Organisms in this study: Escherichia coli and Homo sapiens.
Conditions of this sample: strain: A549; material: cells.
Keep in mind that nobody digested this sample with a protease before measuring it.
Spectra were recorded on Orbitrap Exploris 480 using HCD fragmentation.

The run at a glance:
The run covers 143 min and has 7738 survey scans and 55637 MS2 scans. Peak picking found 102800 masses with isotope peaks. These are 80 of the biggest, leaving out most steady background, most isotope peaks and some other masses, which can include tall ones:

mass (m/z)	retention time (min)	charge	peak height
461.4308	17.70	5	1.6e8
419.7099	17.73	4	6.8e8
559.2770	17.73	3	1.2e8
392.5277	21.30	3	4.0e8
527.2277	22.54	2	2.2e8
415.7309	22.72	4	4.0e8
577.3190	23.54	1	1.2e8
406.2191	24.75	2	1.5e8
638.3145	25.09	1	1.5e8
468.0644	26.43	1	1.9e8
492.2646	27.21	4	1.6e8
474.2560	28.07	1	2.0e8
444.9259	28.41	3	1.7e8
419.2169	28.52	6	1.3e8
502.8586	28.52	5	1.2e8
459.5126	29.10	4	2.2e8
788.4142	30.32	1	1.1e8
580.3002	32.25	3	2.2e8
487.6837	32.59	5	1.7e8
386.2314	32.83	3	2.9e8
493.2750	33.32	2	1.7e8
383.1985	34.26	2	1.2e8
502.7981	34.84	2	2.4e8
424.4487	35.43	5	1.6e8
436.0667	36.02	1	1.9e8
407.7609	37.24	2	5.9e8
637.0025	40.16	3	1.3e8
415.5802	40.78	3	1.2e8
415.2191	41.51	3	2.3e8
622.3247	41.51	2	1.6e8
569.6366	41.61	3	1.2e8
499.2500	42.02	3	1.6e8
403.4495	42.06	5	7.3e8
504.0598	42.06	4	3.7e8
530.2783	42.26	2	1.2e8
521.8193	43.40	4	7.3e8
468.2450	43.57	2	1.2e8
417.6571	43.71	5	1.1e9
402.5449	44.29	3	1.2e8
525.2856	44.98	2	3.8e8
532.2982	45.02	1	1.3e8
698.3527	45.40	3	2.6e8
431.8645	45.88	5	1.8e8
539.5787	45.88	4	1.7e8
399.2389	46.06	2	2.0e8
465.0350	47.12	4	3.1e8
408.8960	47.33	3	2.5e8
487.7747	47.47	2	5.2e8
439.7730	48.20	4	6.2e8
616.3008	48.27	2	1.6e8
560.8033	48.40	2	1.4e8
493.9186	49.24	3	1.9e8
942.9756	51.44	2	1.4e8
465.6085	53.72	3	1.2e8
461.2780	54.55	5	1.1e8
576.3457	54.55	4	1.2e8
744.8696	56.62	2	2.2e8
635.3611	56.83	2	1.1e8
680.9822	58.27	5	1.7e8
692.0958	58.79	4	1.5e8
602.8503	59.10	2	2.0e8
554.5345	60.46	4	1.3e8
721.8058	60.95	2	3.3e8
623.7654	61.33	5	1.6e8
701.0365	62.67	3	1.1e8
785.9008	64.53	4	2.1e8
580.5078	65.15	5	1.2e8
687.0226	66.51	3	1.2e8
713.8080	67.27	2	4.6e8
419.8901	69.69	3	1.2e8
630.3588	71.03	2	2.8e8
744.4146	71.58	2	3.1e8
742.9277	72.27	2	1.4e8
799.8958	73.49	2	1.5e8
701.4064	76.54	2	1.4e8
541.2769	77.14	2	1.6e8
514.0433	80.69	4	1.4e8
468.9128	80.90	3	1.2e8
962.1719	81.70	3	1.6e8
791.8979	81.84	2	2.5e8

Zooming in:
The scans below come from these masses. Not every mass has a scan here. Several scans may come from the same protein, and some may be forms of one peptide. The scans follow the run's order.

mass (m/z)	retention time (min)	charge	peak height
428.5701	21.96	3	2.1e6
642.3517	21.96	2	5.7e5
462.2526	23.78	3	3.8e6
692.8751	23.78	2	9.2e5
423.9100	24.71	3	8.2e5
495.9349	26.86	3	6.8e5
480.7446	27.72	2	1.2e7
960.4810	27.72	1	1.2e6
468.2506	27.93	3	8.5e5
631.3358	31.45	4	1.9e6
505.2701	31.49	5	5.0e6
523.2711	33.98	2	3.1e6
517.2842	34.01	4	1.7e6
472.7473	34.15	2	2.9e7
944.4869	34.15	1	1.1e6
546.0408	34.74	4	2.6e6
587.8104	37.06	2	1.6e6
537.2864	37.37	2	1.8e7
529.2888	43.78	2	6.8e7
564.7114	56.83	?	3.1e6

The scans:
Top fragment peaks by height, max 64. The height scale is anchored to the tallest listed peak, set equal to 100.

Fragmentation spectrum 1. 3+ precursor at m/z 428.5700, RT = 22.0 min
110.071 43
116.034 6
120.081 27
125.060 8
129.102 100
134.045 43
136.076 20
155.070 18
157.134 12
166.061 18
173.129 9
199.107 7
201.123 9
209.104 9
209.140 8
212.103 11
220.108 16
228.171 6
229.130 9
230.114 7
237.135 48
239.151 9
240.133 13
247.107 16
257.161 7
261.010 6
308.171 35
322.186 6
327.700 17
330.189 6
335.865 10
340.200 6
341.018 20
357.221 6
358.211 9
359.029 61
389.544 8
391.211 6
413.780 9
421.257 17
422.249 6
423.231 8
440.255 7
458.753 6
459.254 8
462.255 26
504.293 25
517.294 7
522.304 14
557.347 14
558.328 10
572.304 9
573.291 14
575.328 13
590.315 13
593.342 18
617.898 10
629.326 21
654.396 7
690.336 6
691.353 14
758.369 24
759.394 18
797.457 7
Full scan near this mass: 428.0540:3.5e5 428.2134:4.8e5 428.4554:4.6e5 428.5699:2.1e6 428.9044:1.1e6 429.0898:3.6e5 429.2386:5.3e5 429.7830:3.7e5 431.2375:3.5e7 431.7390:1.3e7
Fragment matches:
* 134.045 = y1
* 462.255 = y4
* 590.315 = y5
* 237.135 = b2
* 308.171 = b3
* 421.257 = b4
* 522.304 = b5
* 593.342 = b6
* 116.034 = y1-H2O
* 572.304 = y5-H2O
* 573.291 = y5-NH3
* 504.293 = b5-H2O
* 575.328 = b6-H2O
* 517.294 = b10-H2O^2
* 209.140 = a2
* 322.186 = int(HAI)
* 340.200 = int(TQK-H2O)
* 358.211 = int(TQK)
* 459.254 = int(TQKT)
* 110.071 = imm. H
Assignment: VHAITATQKTVD
Conf.: high, 99%
Alternatives: none close
Source protein: Glyceraldehyde-3-phosphate dehydrogenase (GAPDH, P04406)

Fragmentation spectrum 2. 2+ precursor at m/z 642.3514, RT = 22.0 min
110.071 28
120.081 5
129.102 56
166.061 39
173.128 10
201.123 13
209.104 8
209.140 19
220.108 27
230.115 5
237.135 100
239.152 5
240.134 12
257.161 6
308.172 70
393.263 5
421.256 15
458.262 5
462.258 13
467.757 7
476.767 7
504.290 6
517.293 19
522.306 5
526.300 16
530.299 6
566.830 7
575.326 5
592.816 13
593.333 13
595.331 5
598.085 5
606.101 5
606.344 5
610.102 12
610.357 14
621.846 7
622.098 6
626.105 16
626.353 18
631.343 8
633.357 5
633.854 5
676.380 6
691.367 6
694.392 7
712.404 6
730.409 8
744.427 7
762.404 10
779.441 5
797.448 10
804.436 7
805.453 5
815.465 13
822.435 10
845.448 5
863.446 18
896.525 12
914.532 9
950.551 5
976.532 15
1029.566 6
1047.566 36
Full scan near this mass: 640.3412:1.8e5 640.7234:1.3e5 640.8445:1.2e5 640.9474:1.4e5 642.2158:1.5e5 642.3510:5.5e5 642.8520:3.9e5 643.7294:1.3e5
Same neutral mass as scan 1, at another charge and at about the same time. Shared peaks include scan 1's b2, b3, b4, b5, b6 and y4.
Fragment matches:
* 462.258 = y4
* 691.367 = y6
* 762.404 = y7
* 863.446 = y8
* 976.532 = y9
* 1047.566 = y10
* 592.816 = y11^2
* 237.135 = b2
* 308.172 = b3
* 421.256 = b4
* 522.306 = b5
* 593.333 = b6
* 694.392 = b7
* 822.435 = b8
* 950.551 = b9
* 526.300 = b10^2
* 845.448 = y8-H2O
* 1029.566 = y10-H2O
* 504.290 = b5-H2O
* 575.326 = b6-H2O
* 676.380 = b7-H2O
* 804.436 = b8-H2O
* 517.293 = b10-H2O^2
* 566.830 = b11-H2O^2
* 209.140 = a2
* 393.263 = a4
* 633.357 = precursor-H2O^2
* 173.128 = int(TV-CO)
* 201.123 = int(TV)
* 209.104 = int(HA)
* 230.115 = int(TQ)
* 257.161 = int(QK)
* 110.071 = imm. H
* 633.854 = precursor-H2O^2+i
Assignment: VHAITATQKTVD
Conf.: high, 99%
Alternatives: none close
Source protein: Glyceraldehyde-3-phosphate dehydrogenase (GAPDH, P04406)

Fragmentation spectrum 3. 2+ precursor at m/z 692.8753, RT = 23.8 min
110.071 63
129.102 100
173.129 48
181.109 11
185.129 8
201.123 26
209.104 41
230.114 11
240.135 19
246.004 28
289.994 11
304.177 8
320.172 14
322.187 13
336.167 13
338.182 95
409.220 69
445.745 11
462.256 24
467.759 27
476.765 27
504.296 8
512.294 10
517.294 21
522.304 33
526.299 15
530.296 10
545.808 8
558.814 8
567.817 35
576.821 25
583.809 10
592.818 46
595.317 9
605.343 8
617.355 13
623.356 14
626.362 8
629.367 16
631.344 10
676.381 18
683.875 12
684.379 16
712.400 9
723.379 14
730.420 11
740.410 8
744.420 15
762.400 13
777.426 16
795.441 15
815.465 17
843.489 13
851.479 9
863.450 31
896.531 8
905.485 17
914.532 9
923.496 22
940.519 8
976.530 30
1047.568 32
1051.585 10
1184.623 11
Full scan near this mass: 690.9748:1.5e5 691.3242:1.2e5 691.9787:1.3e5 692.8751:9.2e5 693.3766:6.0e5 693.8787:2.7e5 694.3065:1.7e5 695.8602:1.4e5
Compared with scan 2, the neutral mass is about 101.05 Da heavier. Shared peaks include scan 2's y4, y7, y8, y9, y10 and y11^2. Moved by the same mass: that scan's b2 to 338.182 (b3 here), b3 to 409.220 (b4 here), b4 to 522.304 (b5 here), b5 to 623.356 (b6 here), b7 to 795.441 (b8 here).
Fragment matches:
* 462.256 = y4
* 762.400 = y7
* 863.450 = y8
* 976.530 = y9
* 1047.568 = y10
* 1184.623 = y11
* 592.818 = y11^2
* 201.123 = b2
* 338.182 = b3
* 409.220 = b4
* 522.304 = b5
* 623.356 = b6
* 795.441 = b8
* 923.496 = b9
* 1051.585 = b10
* 526.299 = b10^2
* 576.821 = b11^2
* 626.362 = b12^2
* 583.809 = y11-H2O^2
* 320.172 = b3-H2O
* 504.296 = b5-H2O
* 605.343 = b6-H2O
* 676.381 = b7-H2O
* 777.426 = b8-H2O
* 905.485 = b9-H2O
* 517.294 = b10-H2O^2
* 567.817 = b11-H2O^2
* 617.355 = b12-H2O^2
* 173.129 = a2
* 683.875 = precursor-H2O^2
* 181.109 = int(HA-CO)
* 185.129 = int(AI)
* 209.104 = int(HA)
* 230.114 = int(TQ)
* 322.187 = int(HAI)
* 110.071 = imm. H
* 684.379 = precursor-H2O^2+i
Assignment: TVHAITATQKTVD
Conf.: high, 99%
Alternatives: none close
Source protein: Glyceraldehyde-3-phosphate dehydrogenase (GAPDH, P04406)

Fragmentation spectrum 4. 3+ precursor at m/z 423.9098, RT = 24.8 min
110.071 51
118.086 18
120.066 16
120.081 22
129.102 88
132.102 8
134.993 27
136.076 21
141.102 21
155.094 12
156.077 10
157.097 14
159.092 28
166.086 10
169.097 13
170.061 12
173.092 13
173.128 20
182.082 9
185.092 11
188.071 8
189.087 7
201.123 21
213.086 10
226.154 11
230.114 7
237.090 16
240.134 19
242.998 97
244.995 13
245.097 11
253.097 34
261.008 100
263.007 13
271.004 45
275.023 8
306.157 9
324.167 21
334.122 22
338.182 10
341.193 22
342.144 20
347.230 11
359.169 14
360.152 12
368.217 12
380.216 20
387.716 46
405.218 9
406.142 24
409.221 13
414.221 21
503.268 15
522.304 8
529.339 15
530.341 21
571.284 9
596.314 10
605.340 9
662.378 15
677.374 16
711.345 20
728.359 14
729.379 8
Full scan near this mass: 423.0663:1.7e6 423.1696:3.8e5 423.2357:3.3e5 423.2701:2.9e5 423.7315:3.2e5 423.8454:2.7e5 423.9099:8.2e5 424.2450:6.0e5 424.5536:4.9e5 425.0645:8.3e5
Compared with scan 3, this peptide measures about 115.03 Da lighter. The peaks in common include that scan's b2, b3, b4 and b5. Moved by the same mass: scan 3's y4 to 347.230 (y3 here).
Fragment matches:
* 118.086 = y1
* 347.230 = y3
* 201.123 = b2
* 338.182 = b3
* 409.221 = b4
* 522.304 = b5
* 605.340 = b6-H2O
* 173.128 = a2
* 110.071 = imm. H
Assignment: TVHAITATQKTV
Conf.: fairly high, 90%
Alternatives: none close
Source protein: Glyceraldehyde-3-phosphate dehydrogenase (GAPDH, P04406)

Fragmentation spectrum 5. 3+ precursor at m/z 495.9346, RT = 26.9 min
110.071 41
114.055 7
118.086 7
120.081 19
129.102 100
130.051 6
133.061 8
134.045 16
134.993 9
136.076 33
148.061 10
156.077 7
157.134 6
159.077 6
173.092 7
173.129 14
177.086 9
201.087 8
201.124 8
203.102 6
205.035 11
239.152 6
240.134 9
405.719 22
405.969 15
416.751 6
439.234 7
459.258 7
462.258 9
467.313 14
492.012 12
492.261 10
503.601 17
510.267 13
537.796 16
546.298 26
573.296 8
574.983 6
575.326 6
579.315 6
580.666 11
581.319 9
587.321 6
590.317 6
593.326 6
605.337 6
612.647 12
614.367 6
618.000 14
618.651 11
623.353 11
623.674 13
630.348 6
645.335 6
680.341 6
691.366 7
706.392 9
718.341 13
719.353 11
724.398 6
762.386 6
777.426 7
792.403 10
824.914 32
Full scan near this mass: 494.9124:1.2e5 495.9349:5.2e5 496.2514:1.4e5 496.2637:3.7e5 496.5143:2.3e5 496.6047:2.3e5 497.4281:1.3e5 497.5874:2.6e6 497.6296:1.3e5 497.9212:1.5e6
Relative to scan 3, this peptide measures about 101.05 Da heavier. The peaks in common include scan 3's y4 and y7. Shifted by that mass: that scan's b3 to 439.234 (b4 here), b4 to 510.267 (b5 here), b5 to 623.353 (b6 here), b6 to 724.398 (b7 here).
Fragment matches:
* 134.045 = y1
* 462.258 = y4
* 590.317 = y5
* 691.366 = y6
* 762.386 = y7
* 203.102 = b2
* 439.234 = b4
* 510.267 = b5
* 623.353 = b6
* 724.398 = b7
* 573.296 = y5-NH3
* 492.261 = b5-H2O
* 605.337 = b6-H2O
* 706.392 = b7-H2O
* 777.426 = b8-H2O
* 459.258 = int(TQKT)
* 110.071 = imm. H
Assignment: TTVHAITATQKTVD
Conf.: high, 99%
Alternatives: none close
Source protein: Glyceraldehyde-3-phosphate dehydrogenase (GAPDH, P04406)

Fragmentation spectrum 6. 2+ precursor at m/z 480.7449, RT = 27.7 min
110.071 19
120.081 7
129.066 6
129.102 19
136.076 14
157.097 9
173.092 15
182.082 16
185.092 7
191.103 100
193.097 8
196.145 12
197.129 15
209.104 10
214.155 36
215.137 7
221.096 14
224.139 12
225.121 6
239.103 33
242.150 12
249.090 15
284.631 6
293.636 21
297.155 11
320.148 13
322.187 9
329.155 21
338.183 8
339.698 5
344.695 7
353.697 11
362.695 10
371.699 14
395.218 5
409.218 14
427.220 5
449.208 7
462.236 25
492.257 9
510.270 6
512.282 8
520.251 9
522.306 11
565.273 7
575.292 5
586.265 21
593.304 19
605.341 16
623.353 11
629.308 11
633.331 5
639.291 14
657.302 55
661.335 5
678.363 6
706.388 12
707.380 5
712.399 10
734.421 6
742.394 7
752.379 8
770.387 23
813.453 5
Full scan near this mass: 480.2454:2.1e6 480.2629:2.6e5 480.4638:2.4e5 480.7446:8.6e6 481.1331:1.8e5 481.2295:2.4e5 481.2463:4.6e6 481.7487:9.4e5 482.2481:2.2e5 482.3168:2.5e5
Fragment matches:
* 191.103 = y2
* 512.282 = y5
* 712.399 = y7
* 813.453 = y8
* 249.090 = b2
* 449.208 = b4
* 586.265 = b5
* 293.636 = b5^2
* 657.302 = b6
* 329.155 = b6^2
* 770.387 = b7
* 173.092 = y2-H2O
* 185.092 = b2-CH4SO
* 284.631 = b5-H2O^2
* 593.304 = b6-CH4SO
* 639.291 = b6-H2O
* 320.148 = b6-H2O^2
* 706.388 = b7-CH4SO
* 752.379 = b7-H2O
* 427.220 = b8-H2O^2
* 221.096 = a2
* 629.308 = a6
* 742.394 = a7
* 197.129 = int(IT-H2O)
* 209.104 = int(HA)
* 215.137 = int(IT)
* 322.187 = int(HAI)
* 338.183 = int(TVH)
* 409.218 = int(TVHA)
* 110.071 = imm. H
Assignment: M(ox)TTVHAITA
Conf.: high, 99%
Alternatives: none close
Source protein: Glyceraldehyde-3-phosphate dehydrogenase (GAPDH, P04406)

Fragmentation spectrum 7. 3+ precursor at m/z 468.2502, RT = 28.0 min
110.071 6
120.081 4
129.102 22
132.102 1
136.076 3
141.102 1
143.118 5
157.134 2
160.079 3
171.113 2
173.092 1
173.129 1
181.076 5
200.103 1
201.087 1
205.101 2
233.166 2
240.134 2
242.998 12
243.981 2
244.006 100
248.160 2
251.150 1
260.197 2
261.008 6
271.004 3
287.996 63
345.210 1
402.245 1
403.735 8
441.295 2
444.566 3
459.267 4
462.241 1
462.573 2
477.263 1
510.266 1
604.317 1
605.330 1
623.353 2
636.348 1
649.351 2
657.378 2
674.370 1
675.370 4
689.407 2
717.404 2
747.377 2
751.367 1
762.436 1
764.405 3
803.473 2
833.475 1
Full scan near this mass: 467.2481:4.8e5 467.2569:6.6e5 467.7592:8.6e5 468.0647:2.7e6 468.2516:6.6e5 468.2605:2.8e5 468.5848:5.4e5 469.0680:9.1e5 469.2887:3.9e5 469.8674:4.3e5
Fragment matches:
* 248.160 = y2
* 477.263 = y4
* 649.351 = y6
* 762.436 = y7
* 833.475 = y8
* 636.348 = y12^2
* 205.101 = a2
* 462.241 = precursor-H2O^3
* 462.573 = precursor-NH3^3
* 110.071 = imm. H
Assignment: MTTVHAITATQKT
Conf.: fairly high, 90%
Alternatives: none close
Source protein: Glyceraldehyde-3-phosphate dehydrogenase (GAPDH, P04406)

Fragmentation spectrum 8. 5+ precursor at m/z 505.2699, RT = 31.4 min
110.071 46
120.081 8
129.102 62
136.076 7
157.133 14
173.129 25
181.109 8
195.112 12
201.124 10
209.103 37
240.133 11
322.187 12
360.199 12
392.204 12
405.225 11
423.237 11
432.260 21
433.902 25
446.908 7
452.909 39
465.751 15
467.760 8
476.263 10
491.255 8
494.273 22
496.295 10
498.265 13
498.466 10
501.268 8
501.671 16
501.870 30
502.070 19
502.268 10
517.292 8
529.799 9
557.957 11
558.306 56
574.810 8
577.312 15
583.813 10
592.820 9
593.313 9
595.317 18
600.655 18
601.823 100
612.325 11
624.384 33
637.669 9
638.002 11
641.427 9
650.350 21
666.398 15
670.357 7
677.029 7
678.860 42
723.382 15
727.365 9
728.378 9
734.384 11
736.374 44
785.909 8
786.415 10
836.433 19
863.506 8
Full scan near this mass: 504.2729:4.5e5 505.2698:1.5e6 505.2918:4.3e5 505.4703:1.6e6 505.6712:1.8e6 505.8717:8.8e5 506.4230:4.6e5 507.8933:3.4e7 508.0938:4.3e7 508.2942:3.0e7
Fragment matches:
* 360.199 = y4
* 465.751 = y8^2
* 529.799 = y9^2
* 558.306 = y10^2
* 601.823 = y11^2
* 650.350 = y12^2
* 433.902 = y12^3
* 678.860 = y13^2
* 452.909 = y13^3
* 736.374 = y14^2
* 491.255 = y14^3
* 785.909 = y15^2
* 836.433 = y16^2
* 557.957 = y16^3
* 600.655 = y17^3
* 677.029 = y19^3
* 734.384 = y21^3
* 209.103 = b2
* 322.187 = b3
* 423.237 = b4
* 494.273 = b5
* 595.317 = b6
* 723.382 = b7
* 583.813 = b11^2
* 612.325 = b12^2
* 592.820 = y11-H2O^2
* 593.313 = y11-NH3^2
* 727.365 = y14-H2O^2
* 405.225 = b4-H2O
* 476.263 = b5-H2O
* 577.312 = b6-H2O
* 467.760 = b9-H2O^2
* 517.292 = b10-H2O^2
* 574.810 = b11-H2O^2
* 181.109 = a2
* 501.671 = precursor-H2O^5
* 501.870 = precursor-NH3^5
* 173.129 = int(TV-CO)
* 201.124 = int(TV)
* 110.071 = imm. H
* 502.070 = precursor-NH3^5+i
* 502.268 = precursor-NH3^5+2i
* 786.415 = y15^2+i
Assignment: HAITATQKTVDGPSGKLWRDGRGA
Conf.: high, 99%
Alternatives: none close
Source protein: Glyceraldehyde-3-phosphate dehydrogenase (GAPDH, P04406)

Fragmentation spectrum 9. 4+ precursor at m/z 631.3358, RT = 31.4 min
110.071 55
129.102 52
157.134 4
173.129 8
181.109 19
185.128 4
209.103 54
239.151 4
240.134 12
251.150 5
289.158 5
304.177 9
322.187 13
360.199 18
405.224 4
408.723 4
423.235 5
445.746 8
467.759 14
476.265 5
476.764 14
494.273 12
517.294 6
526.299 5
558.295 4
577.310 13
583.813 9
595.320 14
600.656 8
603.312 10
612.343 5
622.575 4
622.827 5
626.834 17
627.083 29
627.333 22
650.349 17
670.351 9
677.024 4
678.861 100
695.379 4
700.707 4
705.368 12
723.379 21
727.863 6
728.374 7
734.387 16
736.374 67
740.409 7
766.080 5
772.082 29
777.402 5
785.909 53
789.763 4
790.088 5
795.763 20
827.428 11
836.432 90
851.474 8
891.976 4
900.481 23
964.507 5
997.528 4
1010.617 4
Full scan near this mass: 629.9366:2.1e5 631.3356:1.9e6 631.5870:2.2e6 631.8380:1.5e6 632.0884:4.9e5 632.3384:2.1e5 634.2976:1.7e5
Same neutral mass as scan 8, at another charge and at about the same time. Shared peaks include that scan's y12^2, y13^2, y14^2, y15^2, y16^2, y17^3, y19^3 and y21^3.
Fragment matches:
* 360.199 = y4
* 650.349 = y12^2
* 678.861 = y13^2
* 736.374 = y14^2
* 785.909 = y15^2
* 836.432 = y16^2
* 900.481 = y17^2
* 600.656 = y17^3
* 964.507 = y18^2
* 677.024 = y19^3
* 700.707 = y20^3
* 734.387 = y21^3
* 772.082 = y22^3
* 795.763 = y23^3
* 209.103 = b2
* 322.187 = b3
* 423.235 = b4
* 494.273 = b5
* 595.320 = b6
* 723.379 = b7
* 851.474 = b8
* 476.764 = b9^2
* 526.299 = b10^2
* 583.813 = b11^2
* 670.351 = y13-NH3^2
* 727.863 = y14-NH3^2
* 777.402 = y15-NH3^2
* 827.428 = y16-H2O^2
* 304.177 = b3-H2O
* 405.224 = b4-H2O
* 476.265 = b5-H2O
* 577.310 = b6-H2O
* 289.158 = b6-H2O^2
* 705.368 = b7-H2O
* 467.759 = b9-H2O^2
* 517.294 = b10-H2O^2
* 603.312 = b12-H2O^2
* 181.109 = a2
* 695.379 = a7
* 626.834 = precursor-H2O^4
* 627.083 = precursor-NH3^4
* 157.134 = int(AI-CO)
* 185.128 = int(AI)
* 110.071 = imm. H
* 627.333 = precursor-NH3^4+i
Assignment: HAITATQKTVDGPSGKLWRDGRGA
Conf.: high, 99%
Alternatives: none close
Source protein: Glyceraldehyde-3-phosphate dehydrogenase (GAPDH, P04406)

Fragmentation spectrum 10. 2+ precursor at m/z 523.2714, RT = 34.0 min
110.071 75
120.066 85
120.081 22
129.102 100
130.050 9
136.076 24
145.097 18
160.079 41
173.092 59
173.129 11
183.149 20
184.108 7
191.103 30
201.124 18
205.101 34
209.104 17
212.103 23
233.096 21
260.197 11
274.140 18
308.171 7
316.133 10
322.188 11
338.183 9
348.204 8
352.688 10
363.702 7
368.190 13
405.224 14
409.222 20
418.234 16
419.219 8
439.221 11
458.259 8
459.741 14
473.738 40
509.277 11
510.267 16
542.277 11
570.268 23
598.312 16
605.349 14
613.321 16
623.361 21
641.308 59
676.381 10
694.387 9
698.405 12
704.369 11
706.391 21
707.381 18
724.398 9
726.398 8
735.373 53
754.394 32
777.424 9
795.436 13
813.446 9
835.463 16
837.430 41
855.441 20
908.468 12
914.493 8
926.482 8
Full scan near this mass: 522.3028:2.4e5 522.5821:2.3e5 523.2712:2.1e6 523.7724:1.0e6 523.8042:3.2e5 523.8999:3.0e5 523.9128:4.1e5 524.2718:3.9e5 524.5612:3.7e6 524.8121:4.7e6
Fragment matches:
* 120.066 = y1
* 191.103 = y2
* 813.446 = y8
* 914.493 = y9
* 233.096 = b2
* 570.268 = b5
* 641.308 = b6
* 754.394 = b7
* 855.441 = b8
* 926.482 = b9
* 173.092 = y2-H2O
* 274.140 = y3-H2O
* 458.259 = y5-H2O
* 694.387 = y7-H2O
* 795.436 = y8-H2O
* 316.133 = b3-H2O
* 837.430 = b8-H2O
* 419.219 = b8-H2O^2
* 908.468 = b9-H2O
* 205.101 = a2
* 542.277 = a5
* 726.398 = a7
* 173.129 = int(TV-CO)
* 201.124 = int(TV)
* 209.104 = int(HA)
* 308.171 = int(VHA)
* 322.188 = int(HAI)
* 338.183 = int(TVH)
* 409.222 = int(TVHA)
* 110.071 = imm. H
Assignment: MTTVHAITAT
Conf.: high, 99%
Alternatives: none close
Source protein: Glyceraldehyde-3-phosphate dehydrogenase (GAPDH, P04406)

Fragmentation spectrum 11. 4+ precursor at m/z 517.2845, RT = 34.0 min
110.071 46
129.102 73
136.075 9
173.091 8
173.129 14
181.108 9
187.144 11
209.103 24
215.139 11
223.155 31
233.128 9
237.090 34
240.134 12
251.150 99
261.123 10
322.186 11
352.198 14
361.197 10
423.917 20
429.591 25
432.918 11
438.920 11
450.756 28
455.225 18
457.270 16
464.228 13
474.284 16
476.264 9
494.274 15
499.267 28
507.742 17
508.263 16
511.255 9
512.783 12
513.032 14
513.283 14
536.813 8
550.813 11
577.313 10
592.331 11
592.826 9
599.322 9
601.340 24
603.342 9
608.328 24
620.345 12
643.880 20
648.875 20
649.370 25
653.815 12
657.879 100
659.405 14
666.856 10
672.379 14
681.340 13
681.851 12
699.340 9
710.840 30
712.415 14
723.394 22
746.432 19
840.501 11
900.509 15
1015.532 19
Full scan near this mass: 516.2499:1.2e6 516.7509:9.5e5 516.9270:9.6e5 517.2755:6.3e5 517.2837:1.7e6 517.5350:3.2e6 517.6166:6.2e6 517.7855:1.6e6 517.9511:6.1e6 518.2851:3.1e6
Compared with scan 8, the neutral mass is about 456.20 Da lighter. Shared peaks include scan 8's b2, b3 and b5. Shifted by that mass, divided by the ion's charge: scan 8's y13^2 to 450.756 (y8^2 here), y14^2 to 508.263 (y9^2 here), y16^2 to 608.328 (y11^2 here).
Fragment matches:
* 361.197 = y2
* 474.284 = y3
* 659.405 = y5
* 746.432 = y6
* 900.509 = y8
* 450.756 = y8^2
* 1015.532 = y9
* 508.263 = y9^2
* 608.328 = y11^2
* 672.379 = y12^2
* 209.103 = b2
* 322.186 = b3
* 494.274 = b5
* 499.267 = y9-H2O^2
* 599.322 = y11-H2O^2
* 476.264 = b5-H2O
* 577.313 = b6-H2O
* 181.108 = a2
* 512.783 = precursor-H2O^4
* 513.032 = precursor-NH3^4
* 110.071 = imm. H
* 513.283 = precursor-NH3^4+i
Assignment: HAITATQKTVDGPSGKLWR
Conf.: high, 99%
Alternatives: none close
Source protein: Glyceraldehyde-3-phosphate dehydrogenase (GAPDH, P04406)

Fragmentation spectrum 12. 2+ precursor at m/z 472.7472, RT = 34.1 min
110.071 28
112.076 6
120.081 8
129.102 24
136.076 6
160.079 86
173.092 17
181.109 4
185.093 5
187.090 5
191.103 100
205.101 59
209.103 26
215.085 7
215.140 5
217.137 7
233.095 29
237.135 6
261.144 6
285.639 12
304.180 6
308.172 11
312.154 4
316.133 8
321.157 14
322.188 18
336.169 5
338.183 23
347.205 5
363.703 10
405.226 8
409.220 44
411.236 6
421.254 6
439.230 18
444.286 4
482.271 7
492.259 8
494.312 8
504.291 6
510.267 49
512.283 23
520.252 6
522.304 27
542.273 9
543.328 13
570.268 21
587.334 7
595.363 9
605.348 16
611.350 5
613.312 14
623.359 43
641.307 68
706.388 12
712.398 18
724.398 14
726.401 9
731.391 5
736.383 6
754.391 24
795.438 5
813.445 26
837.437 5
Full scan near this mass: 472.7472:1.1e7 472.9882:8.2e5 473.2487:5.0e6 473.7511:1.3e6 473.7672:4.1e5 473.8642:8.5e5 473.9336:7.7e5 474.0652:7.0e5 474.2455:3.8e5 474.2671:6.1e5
Relative to scan 6, the neutral mass is about 16.00 Da lighter. The peaks in common include that scan's y2, y5, y7 and y8. Shifted by that mass, divided by the ion's charge: that scan's b2 to 233.095, b5 to 570.268, b5^2 to 285.639, b6 to 641.307, b6^2 to 321.157.
Fragment matches:
* 191.103 = y2
* 512.283 = y5
* 611.350 = y6
* 712.398 = y7
* 813.445 = y8
* 233.095 = b2
* 570.268 = b5
* 285.639 = b5^2
* 641.307 = b6
* 321.157 = b6^2
* 754.391 = b7
* 173.092 = y2-H2O
* 795.438 = y8-H2O
* 215.085 = b2-H2O
* 316.133 = b3-H2O
* 312.154 = b6-H2O^2
* 736.383 = b7-H2O
* 205.101 = a2
* 542.273 = a5
* 613.312 = a6
* 726.401 = a7
* 181.109 = int(HA-CO)
* 209.103 = int(HA)
* 215.140 = int(IT)
* 237.135 = int(VH)
* 308.172 = int(VHA)
* 322.188 = int(HAI)
* 338.183 = int(TVH)
* 409.220 = int(TVHA)
* 421.254 = int(VHAI)
* 439.230 = int(TTVH)
* 110.071 = imm. H
Assignment: MTTVHAITA
Conf.: high, 99%
Alternatives: none close
Source protein: Glyceraldehyde-3-phosphate dehydrogenase (GAPDH, P04406)

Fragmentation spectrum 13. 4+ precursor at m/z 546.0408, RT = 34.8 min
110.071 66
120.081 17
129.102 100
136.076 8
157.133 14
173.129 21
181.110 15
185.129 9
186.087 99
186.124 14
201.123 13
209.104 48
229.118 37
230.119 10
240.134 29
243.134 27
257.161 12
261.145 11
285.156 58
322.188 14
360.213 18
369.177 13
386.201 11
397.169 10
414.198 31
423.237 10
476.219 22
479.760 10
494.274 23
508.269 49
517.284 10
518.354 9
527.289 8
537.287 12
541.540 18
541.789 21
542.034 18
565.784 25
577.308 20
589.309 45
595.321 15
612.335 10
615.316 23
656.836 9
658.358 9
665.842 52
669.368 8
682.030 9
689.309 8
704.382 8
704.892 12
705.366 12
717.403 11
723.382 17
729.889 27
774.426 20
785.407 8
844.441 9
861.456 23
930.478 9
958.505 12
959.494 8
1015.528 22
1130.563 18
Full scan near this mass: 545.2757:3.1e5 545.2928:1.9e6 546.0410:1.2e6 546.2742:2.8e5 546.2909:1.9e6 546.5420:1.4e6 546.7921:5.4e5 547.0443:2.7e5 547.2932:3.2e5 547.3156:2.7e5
Relative to scan 11, this peptide measures about 115.03 Da heavier. The peaks in common include that scan's b2, b3 and b5. Moved by the same mass: scan 11's y2 to 476.219 (y3 here), y3 to 589.309 (y4 here), y5 to 774.426 (y6 here), y6 to 861.456 (y7 here), y8 to 1015.528 (y9 here).
Fragment matches:
* 476.219 = y3
* 589.309 = y4
* 717.403 = y5
* 774.426 = y6
* 861.456 = y7
* 958.505 = y8
* 479.760 = y8^2
* 1015.528 = y9
* 508.269 = y9^2
* 1130.563 = y10
* 565.784 = y10^2
* 615.316 = y11^2
* 665.842 = y12^2
* 729.889 = y13^2
* 844.441 = y15^2
* 930.478 = y17^2
* 658.358 = y18^3
* 682.030 = y19^3
* 209.104 = b2
* 322.188 = b3
* 423.237 = b4
* 494.274 = b5
* 595.321 = b6
* 723.382 = b7
* 656.836 = y12-H2O^2
* 785.407 = y14-NH3^2
* 577.308 = b6-H2O
* 705.366 = b7-H2O
* 181.110 = a2
* 541.540 = precursor-H2O^4
* 541.789 = precursor-NH3^4
* 157.133 = int(AI-CO)
* 173.129 = int(TV-CO)
* 185.129 = int(AI)
* 186.124 = int(GK)
* 201.123 = int(TV)
* 257.161 = int(QK)
* 369.177 = int(VDGP)
* 669.368 = int(PSGKLW)
* 110.071 = imm. H
Assignment: HAITATQKTVDGPSGKLWRD
Conf.: high, 99%
Alternatives: none close
Source protein: Glyceraldehyde-3-phosphate dehydrogenase (GAPDH, P04406)

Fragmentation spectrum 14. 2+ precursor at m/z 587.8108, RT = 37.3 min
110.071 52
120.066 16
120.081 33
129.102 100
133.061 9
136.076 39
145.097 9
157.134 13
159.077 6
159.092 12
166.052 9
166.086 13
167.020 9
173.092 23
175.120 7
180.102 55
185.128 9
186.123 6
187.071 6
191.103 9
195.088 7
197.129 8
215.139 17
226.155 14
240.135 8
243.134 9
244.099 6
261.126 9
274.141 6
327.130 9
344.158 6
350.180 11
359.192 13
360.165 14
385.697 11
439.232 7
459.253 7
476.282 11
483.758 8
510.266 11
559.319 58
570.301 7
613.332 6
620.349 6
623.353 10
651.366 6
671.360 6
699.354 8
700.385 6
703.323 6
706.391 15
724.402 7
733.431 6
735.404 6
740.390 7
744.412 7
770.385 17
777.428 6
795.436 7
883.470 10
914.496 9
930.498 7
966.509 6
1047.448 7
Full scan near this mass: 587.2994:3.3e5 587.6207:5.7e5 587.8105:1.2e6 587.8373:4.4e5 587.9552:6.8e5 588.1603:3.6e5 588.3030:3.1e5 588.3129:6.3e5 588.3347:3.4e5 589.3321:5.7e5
Against scan 10, the neutral mass is about 129.08 Da heavier. The peaks in common include that scan's y1, y2 and y9. Shifted by that mass: scan 10's b5 to 699.354 (b6 here), b6 to 770.385 (b7 here), b7 to 883.470 (b8 here).
Fragment matches:
* 120.066 = y1
* 191.103 = y2
* 613.332 = y6
* 914.496 = y9
* 261.126 = b2
* 699.354 = b6
* 350.180 = b6^2
* 770.385 = b7
* 385.697 = b7^2
* 883.470 = b8
* 173.092 = y2-H2O
* 274.141 = y3-H2O
* 795.436 = y8-H2O
* 197.129 = b2-CH4SO
* 706.391 = b7-CH4SO
* 966.509 = b9-H2O
* 483.758 = b9-H2O^2
* 671.360 = a6
* 439.232 = int(TTVH)
* 110.071 = imm. H
Assignment: LM(ox)TTVHAITAT
Conf.: high, 99%
Alternatives: none close
Source protein: Glyceraldehyde-3-phosphate dehydrogenase (GAPDH, P04406)

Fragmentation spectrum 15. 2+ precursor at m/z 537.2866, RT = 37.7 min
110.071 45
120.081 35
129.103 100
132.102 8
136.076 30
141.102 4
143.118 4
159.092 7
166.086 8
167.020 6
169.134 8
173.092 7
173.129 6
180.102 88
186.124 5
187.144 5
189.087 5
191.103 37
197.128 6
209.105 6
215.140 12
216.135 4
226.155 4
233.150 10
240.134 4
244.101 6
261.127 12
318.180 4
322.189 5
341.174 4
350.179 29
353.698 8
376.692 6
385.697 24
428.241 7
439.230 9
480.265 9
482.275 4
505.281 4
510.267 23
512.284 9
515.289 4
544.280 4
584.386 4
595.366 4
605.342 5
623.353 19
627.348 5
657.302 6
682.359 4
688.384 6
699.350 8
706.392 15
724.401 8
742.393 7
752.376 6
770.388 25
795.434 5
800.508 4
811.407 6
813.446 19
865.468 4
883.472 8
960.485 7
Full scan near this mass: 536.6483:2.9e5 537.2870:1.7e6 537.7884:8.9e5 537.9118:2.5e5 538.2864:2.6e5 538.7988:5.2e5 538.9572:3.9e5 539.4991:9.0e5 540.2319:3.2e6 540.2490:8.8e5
Relative to scan 14, this peptide measures about 101.05 Da lighter. Shared peaks include scan 14's b2, b6, b6^2, b7, b7^2 and b8. Moved by the same mass: scan 14's y6 to 512.284 (y5 here), y9 to 813.446 (y8 here).
Fragment matches:
* 191.103 = y2
* 512.284 = y5
* 813.446 = y8
* 960.485 = y9
* 261.127 = b2
* 699.350 = b6
* 350.179 = b6^2
* 770.388 = b7
* 385.697 = b7^2
* 883.472 = b8
* 173.092 = y2-H2O
* 795.434 = y8-H2O
* 197.128 = b2-CH4SO
* 544.280 = b5-H2O
* 341.174 = b6-H2O^2
* 706.392 = b7-CH4SO
* 752.376 = b7-H2O
* 376.692 = b7-H2O^2
* 865.468 = b8-H2O
* 742.393 = a7
* 322.189 = int(HAI)
* 439.230 = int(TTVH)
* 110.071 = imm. H
Assignment: LM(ox)TTVHAITA
Conf.: high, 99%
Alternatives: none close
Source protein: Glyceraldehyde-3-phosphate dehydrogenase (GAPDH, P04406)

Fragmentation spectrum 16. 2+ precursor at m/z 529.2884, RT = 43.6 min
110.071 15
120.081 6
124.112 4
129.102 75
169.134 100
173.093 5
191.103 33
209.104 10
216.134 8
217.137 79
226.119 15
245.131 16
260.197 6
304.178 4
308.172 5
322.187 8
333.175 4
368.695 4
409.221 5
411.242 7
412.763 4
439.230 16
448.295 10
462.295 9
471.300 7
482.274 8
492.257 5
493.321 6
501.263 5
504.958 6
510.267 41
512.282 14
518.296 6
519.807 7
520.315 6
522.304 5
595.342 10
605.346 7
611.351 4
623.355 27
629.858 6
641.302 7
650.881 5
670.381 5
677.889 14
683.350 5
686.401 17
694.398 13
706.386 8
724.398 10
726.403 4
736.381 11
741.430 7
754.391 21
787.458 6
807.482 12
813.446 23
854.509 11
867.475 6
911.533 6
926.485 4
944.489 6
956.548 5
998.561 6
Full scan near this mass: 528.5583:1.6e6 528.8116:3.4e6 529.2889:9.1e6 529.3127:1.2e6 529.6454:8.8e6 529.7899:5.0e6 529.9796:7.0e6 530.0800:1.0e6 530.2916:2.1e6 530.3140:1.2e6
Compared with scan 15, the neutral mass is about 16.00 Da lighter. Shared peaks include scan 15's y2, y5 and y8. Shifted by that mass: that scan's b2 to 245.131, b6 to 683.350, b7 to 754.391, b8 to 867.475, y9 to 944.489.
Fragment matches:
* 191.103 = y2
* 512.282 = y5
* 611.351 = y6
* 813.446 = y8
* 944.489 = y9
* 245.131 = b2
* 683.350 = b6
* 754.391 = b7
* 867.475 = b8
* 173.093 = y2-H2O
* 333.175 = b6-H2O^2
* 736.381 = b7-H2O
* 368.695 = b7-H2O^2
* 217.137 = a2
* 308.172 = int(VHA)
* 322.187 = int(HAI)
* 409.221 = int(TVHA)
* 439.230 = int(TTVH)
* 110.071 = imm. H
Assignment: LMTTVHAITA
Conf.: high, 99%
Alternatives: none close
Source protein: Glyceraldehyde-3-phosphate dehydrogenase (GAPDH, P04406)

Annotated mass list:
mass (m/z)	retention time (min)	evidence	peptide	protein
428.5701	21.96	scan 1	VHAITATQKTVD	GAPDH
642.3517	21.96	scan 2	VHAITATQKTVD	GAPDH
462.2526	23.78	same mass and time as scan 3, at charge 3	TVHAITATQKTVD	GAPDH
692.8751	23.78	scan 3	TVHAITATQKTVD	GAPDH
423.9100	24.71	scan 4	TVHAITATQKTV	GAPDH
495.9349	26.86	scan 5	TTVHAITATQKTVD	GAPDH
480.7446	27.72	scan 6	M(ox)TTVHAITA	GAPDH
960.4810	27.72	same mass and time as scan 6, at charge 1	M(ox)TTVHAITA	GAPDH
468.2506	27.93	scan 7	MTTVHAITATQKT	GAPDH
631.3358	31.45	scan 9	HAITATQKTVDGPSGKLWRDGRGA	GAPDH
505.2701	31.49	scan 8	HAITATQKTVDGPSGKLWRDGRGA	GAPDH
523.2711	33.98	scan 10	MTTVHAITAT	GAPDH
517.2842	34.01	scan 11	HAITATQKTVDGPSGKLWR	GAPDH
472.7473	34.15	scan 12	MTTVHAITA	GAPDH
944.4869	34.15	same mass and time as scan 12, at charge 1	MTTVHAITA	GAPDH
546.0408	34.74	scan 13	HAITATQKTVDGPSGKLWRD	GAPDH
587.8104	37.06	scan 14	LM(ox)TTVHAITAT	GAPDH
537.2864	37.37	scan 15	LM(ox)TTVHAITA	GAPDH
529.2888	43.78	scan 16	LMTTVHAITA	GAPDH
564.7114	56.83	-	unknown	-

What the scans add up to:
- Scans 1, 2, 3, 4, 5, 6, 7, 8, 9, 10, 11, 12, 13, 14, 15 and 16: 12 peptides of Glyceraldehyde-3-phosphate dehydrogenase (GAPDH, P04406). These scans cover residues 174-202 of its 335 residues.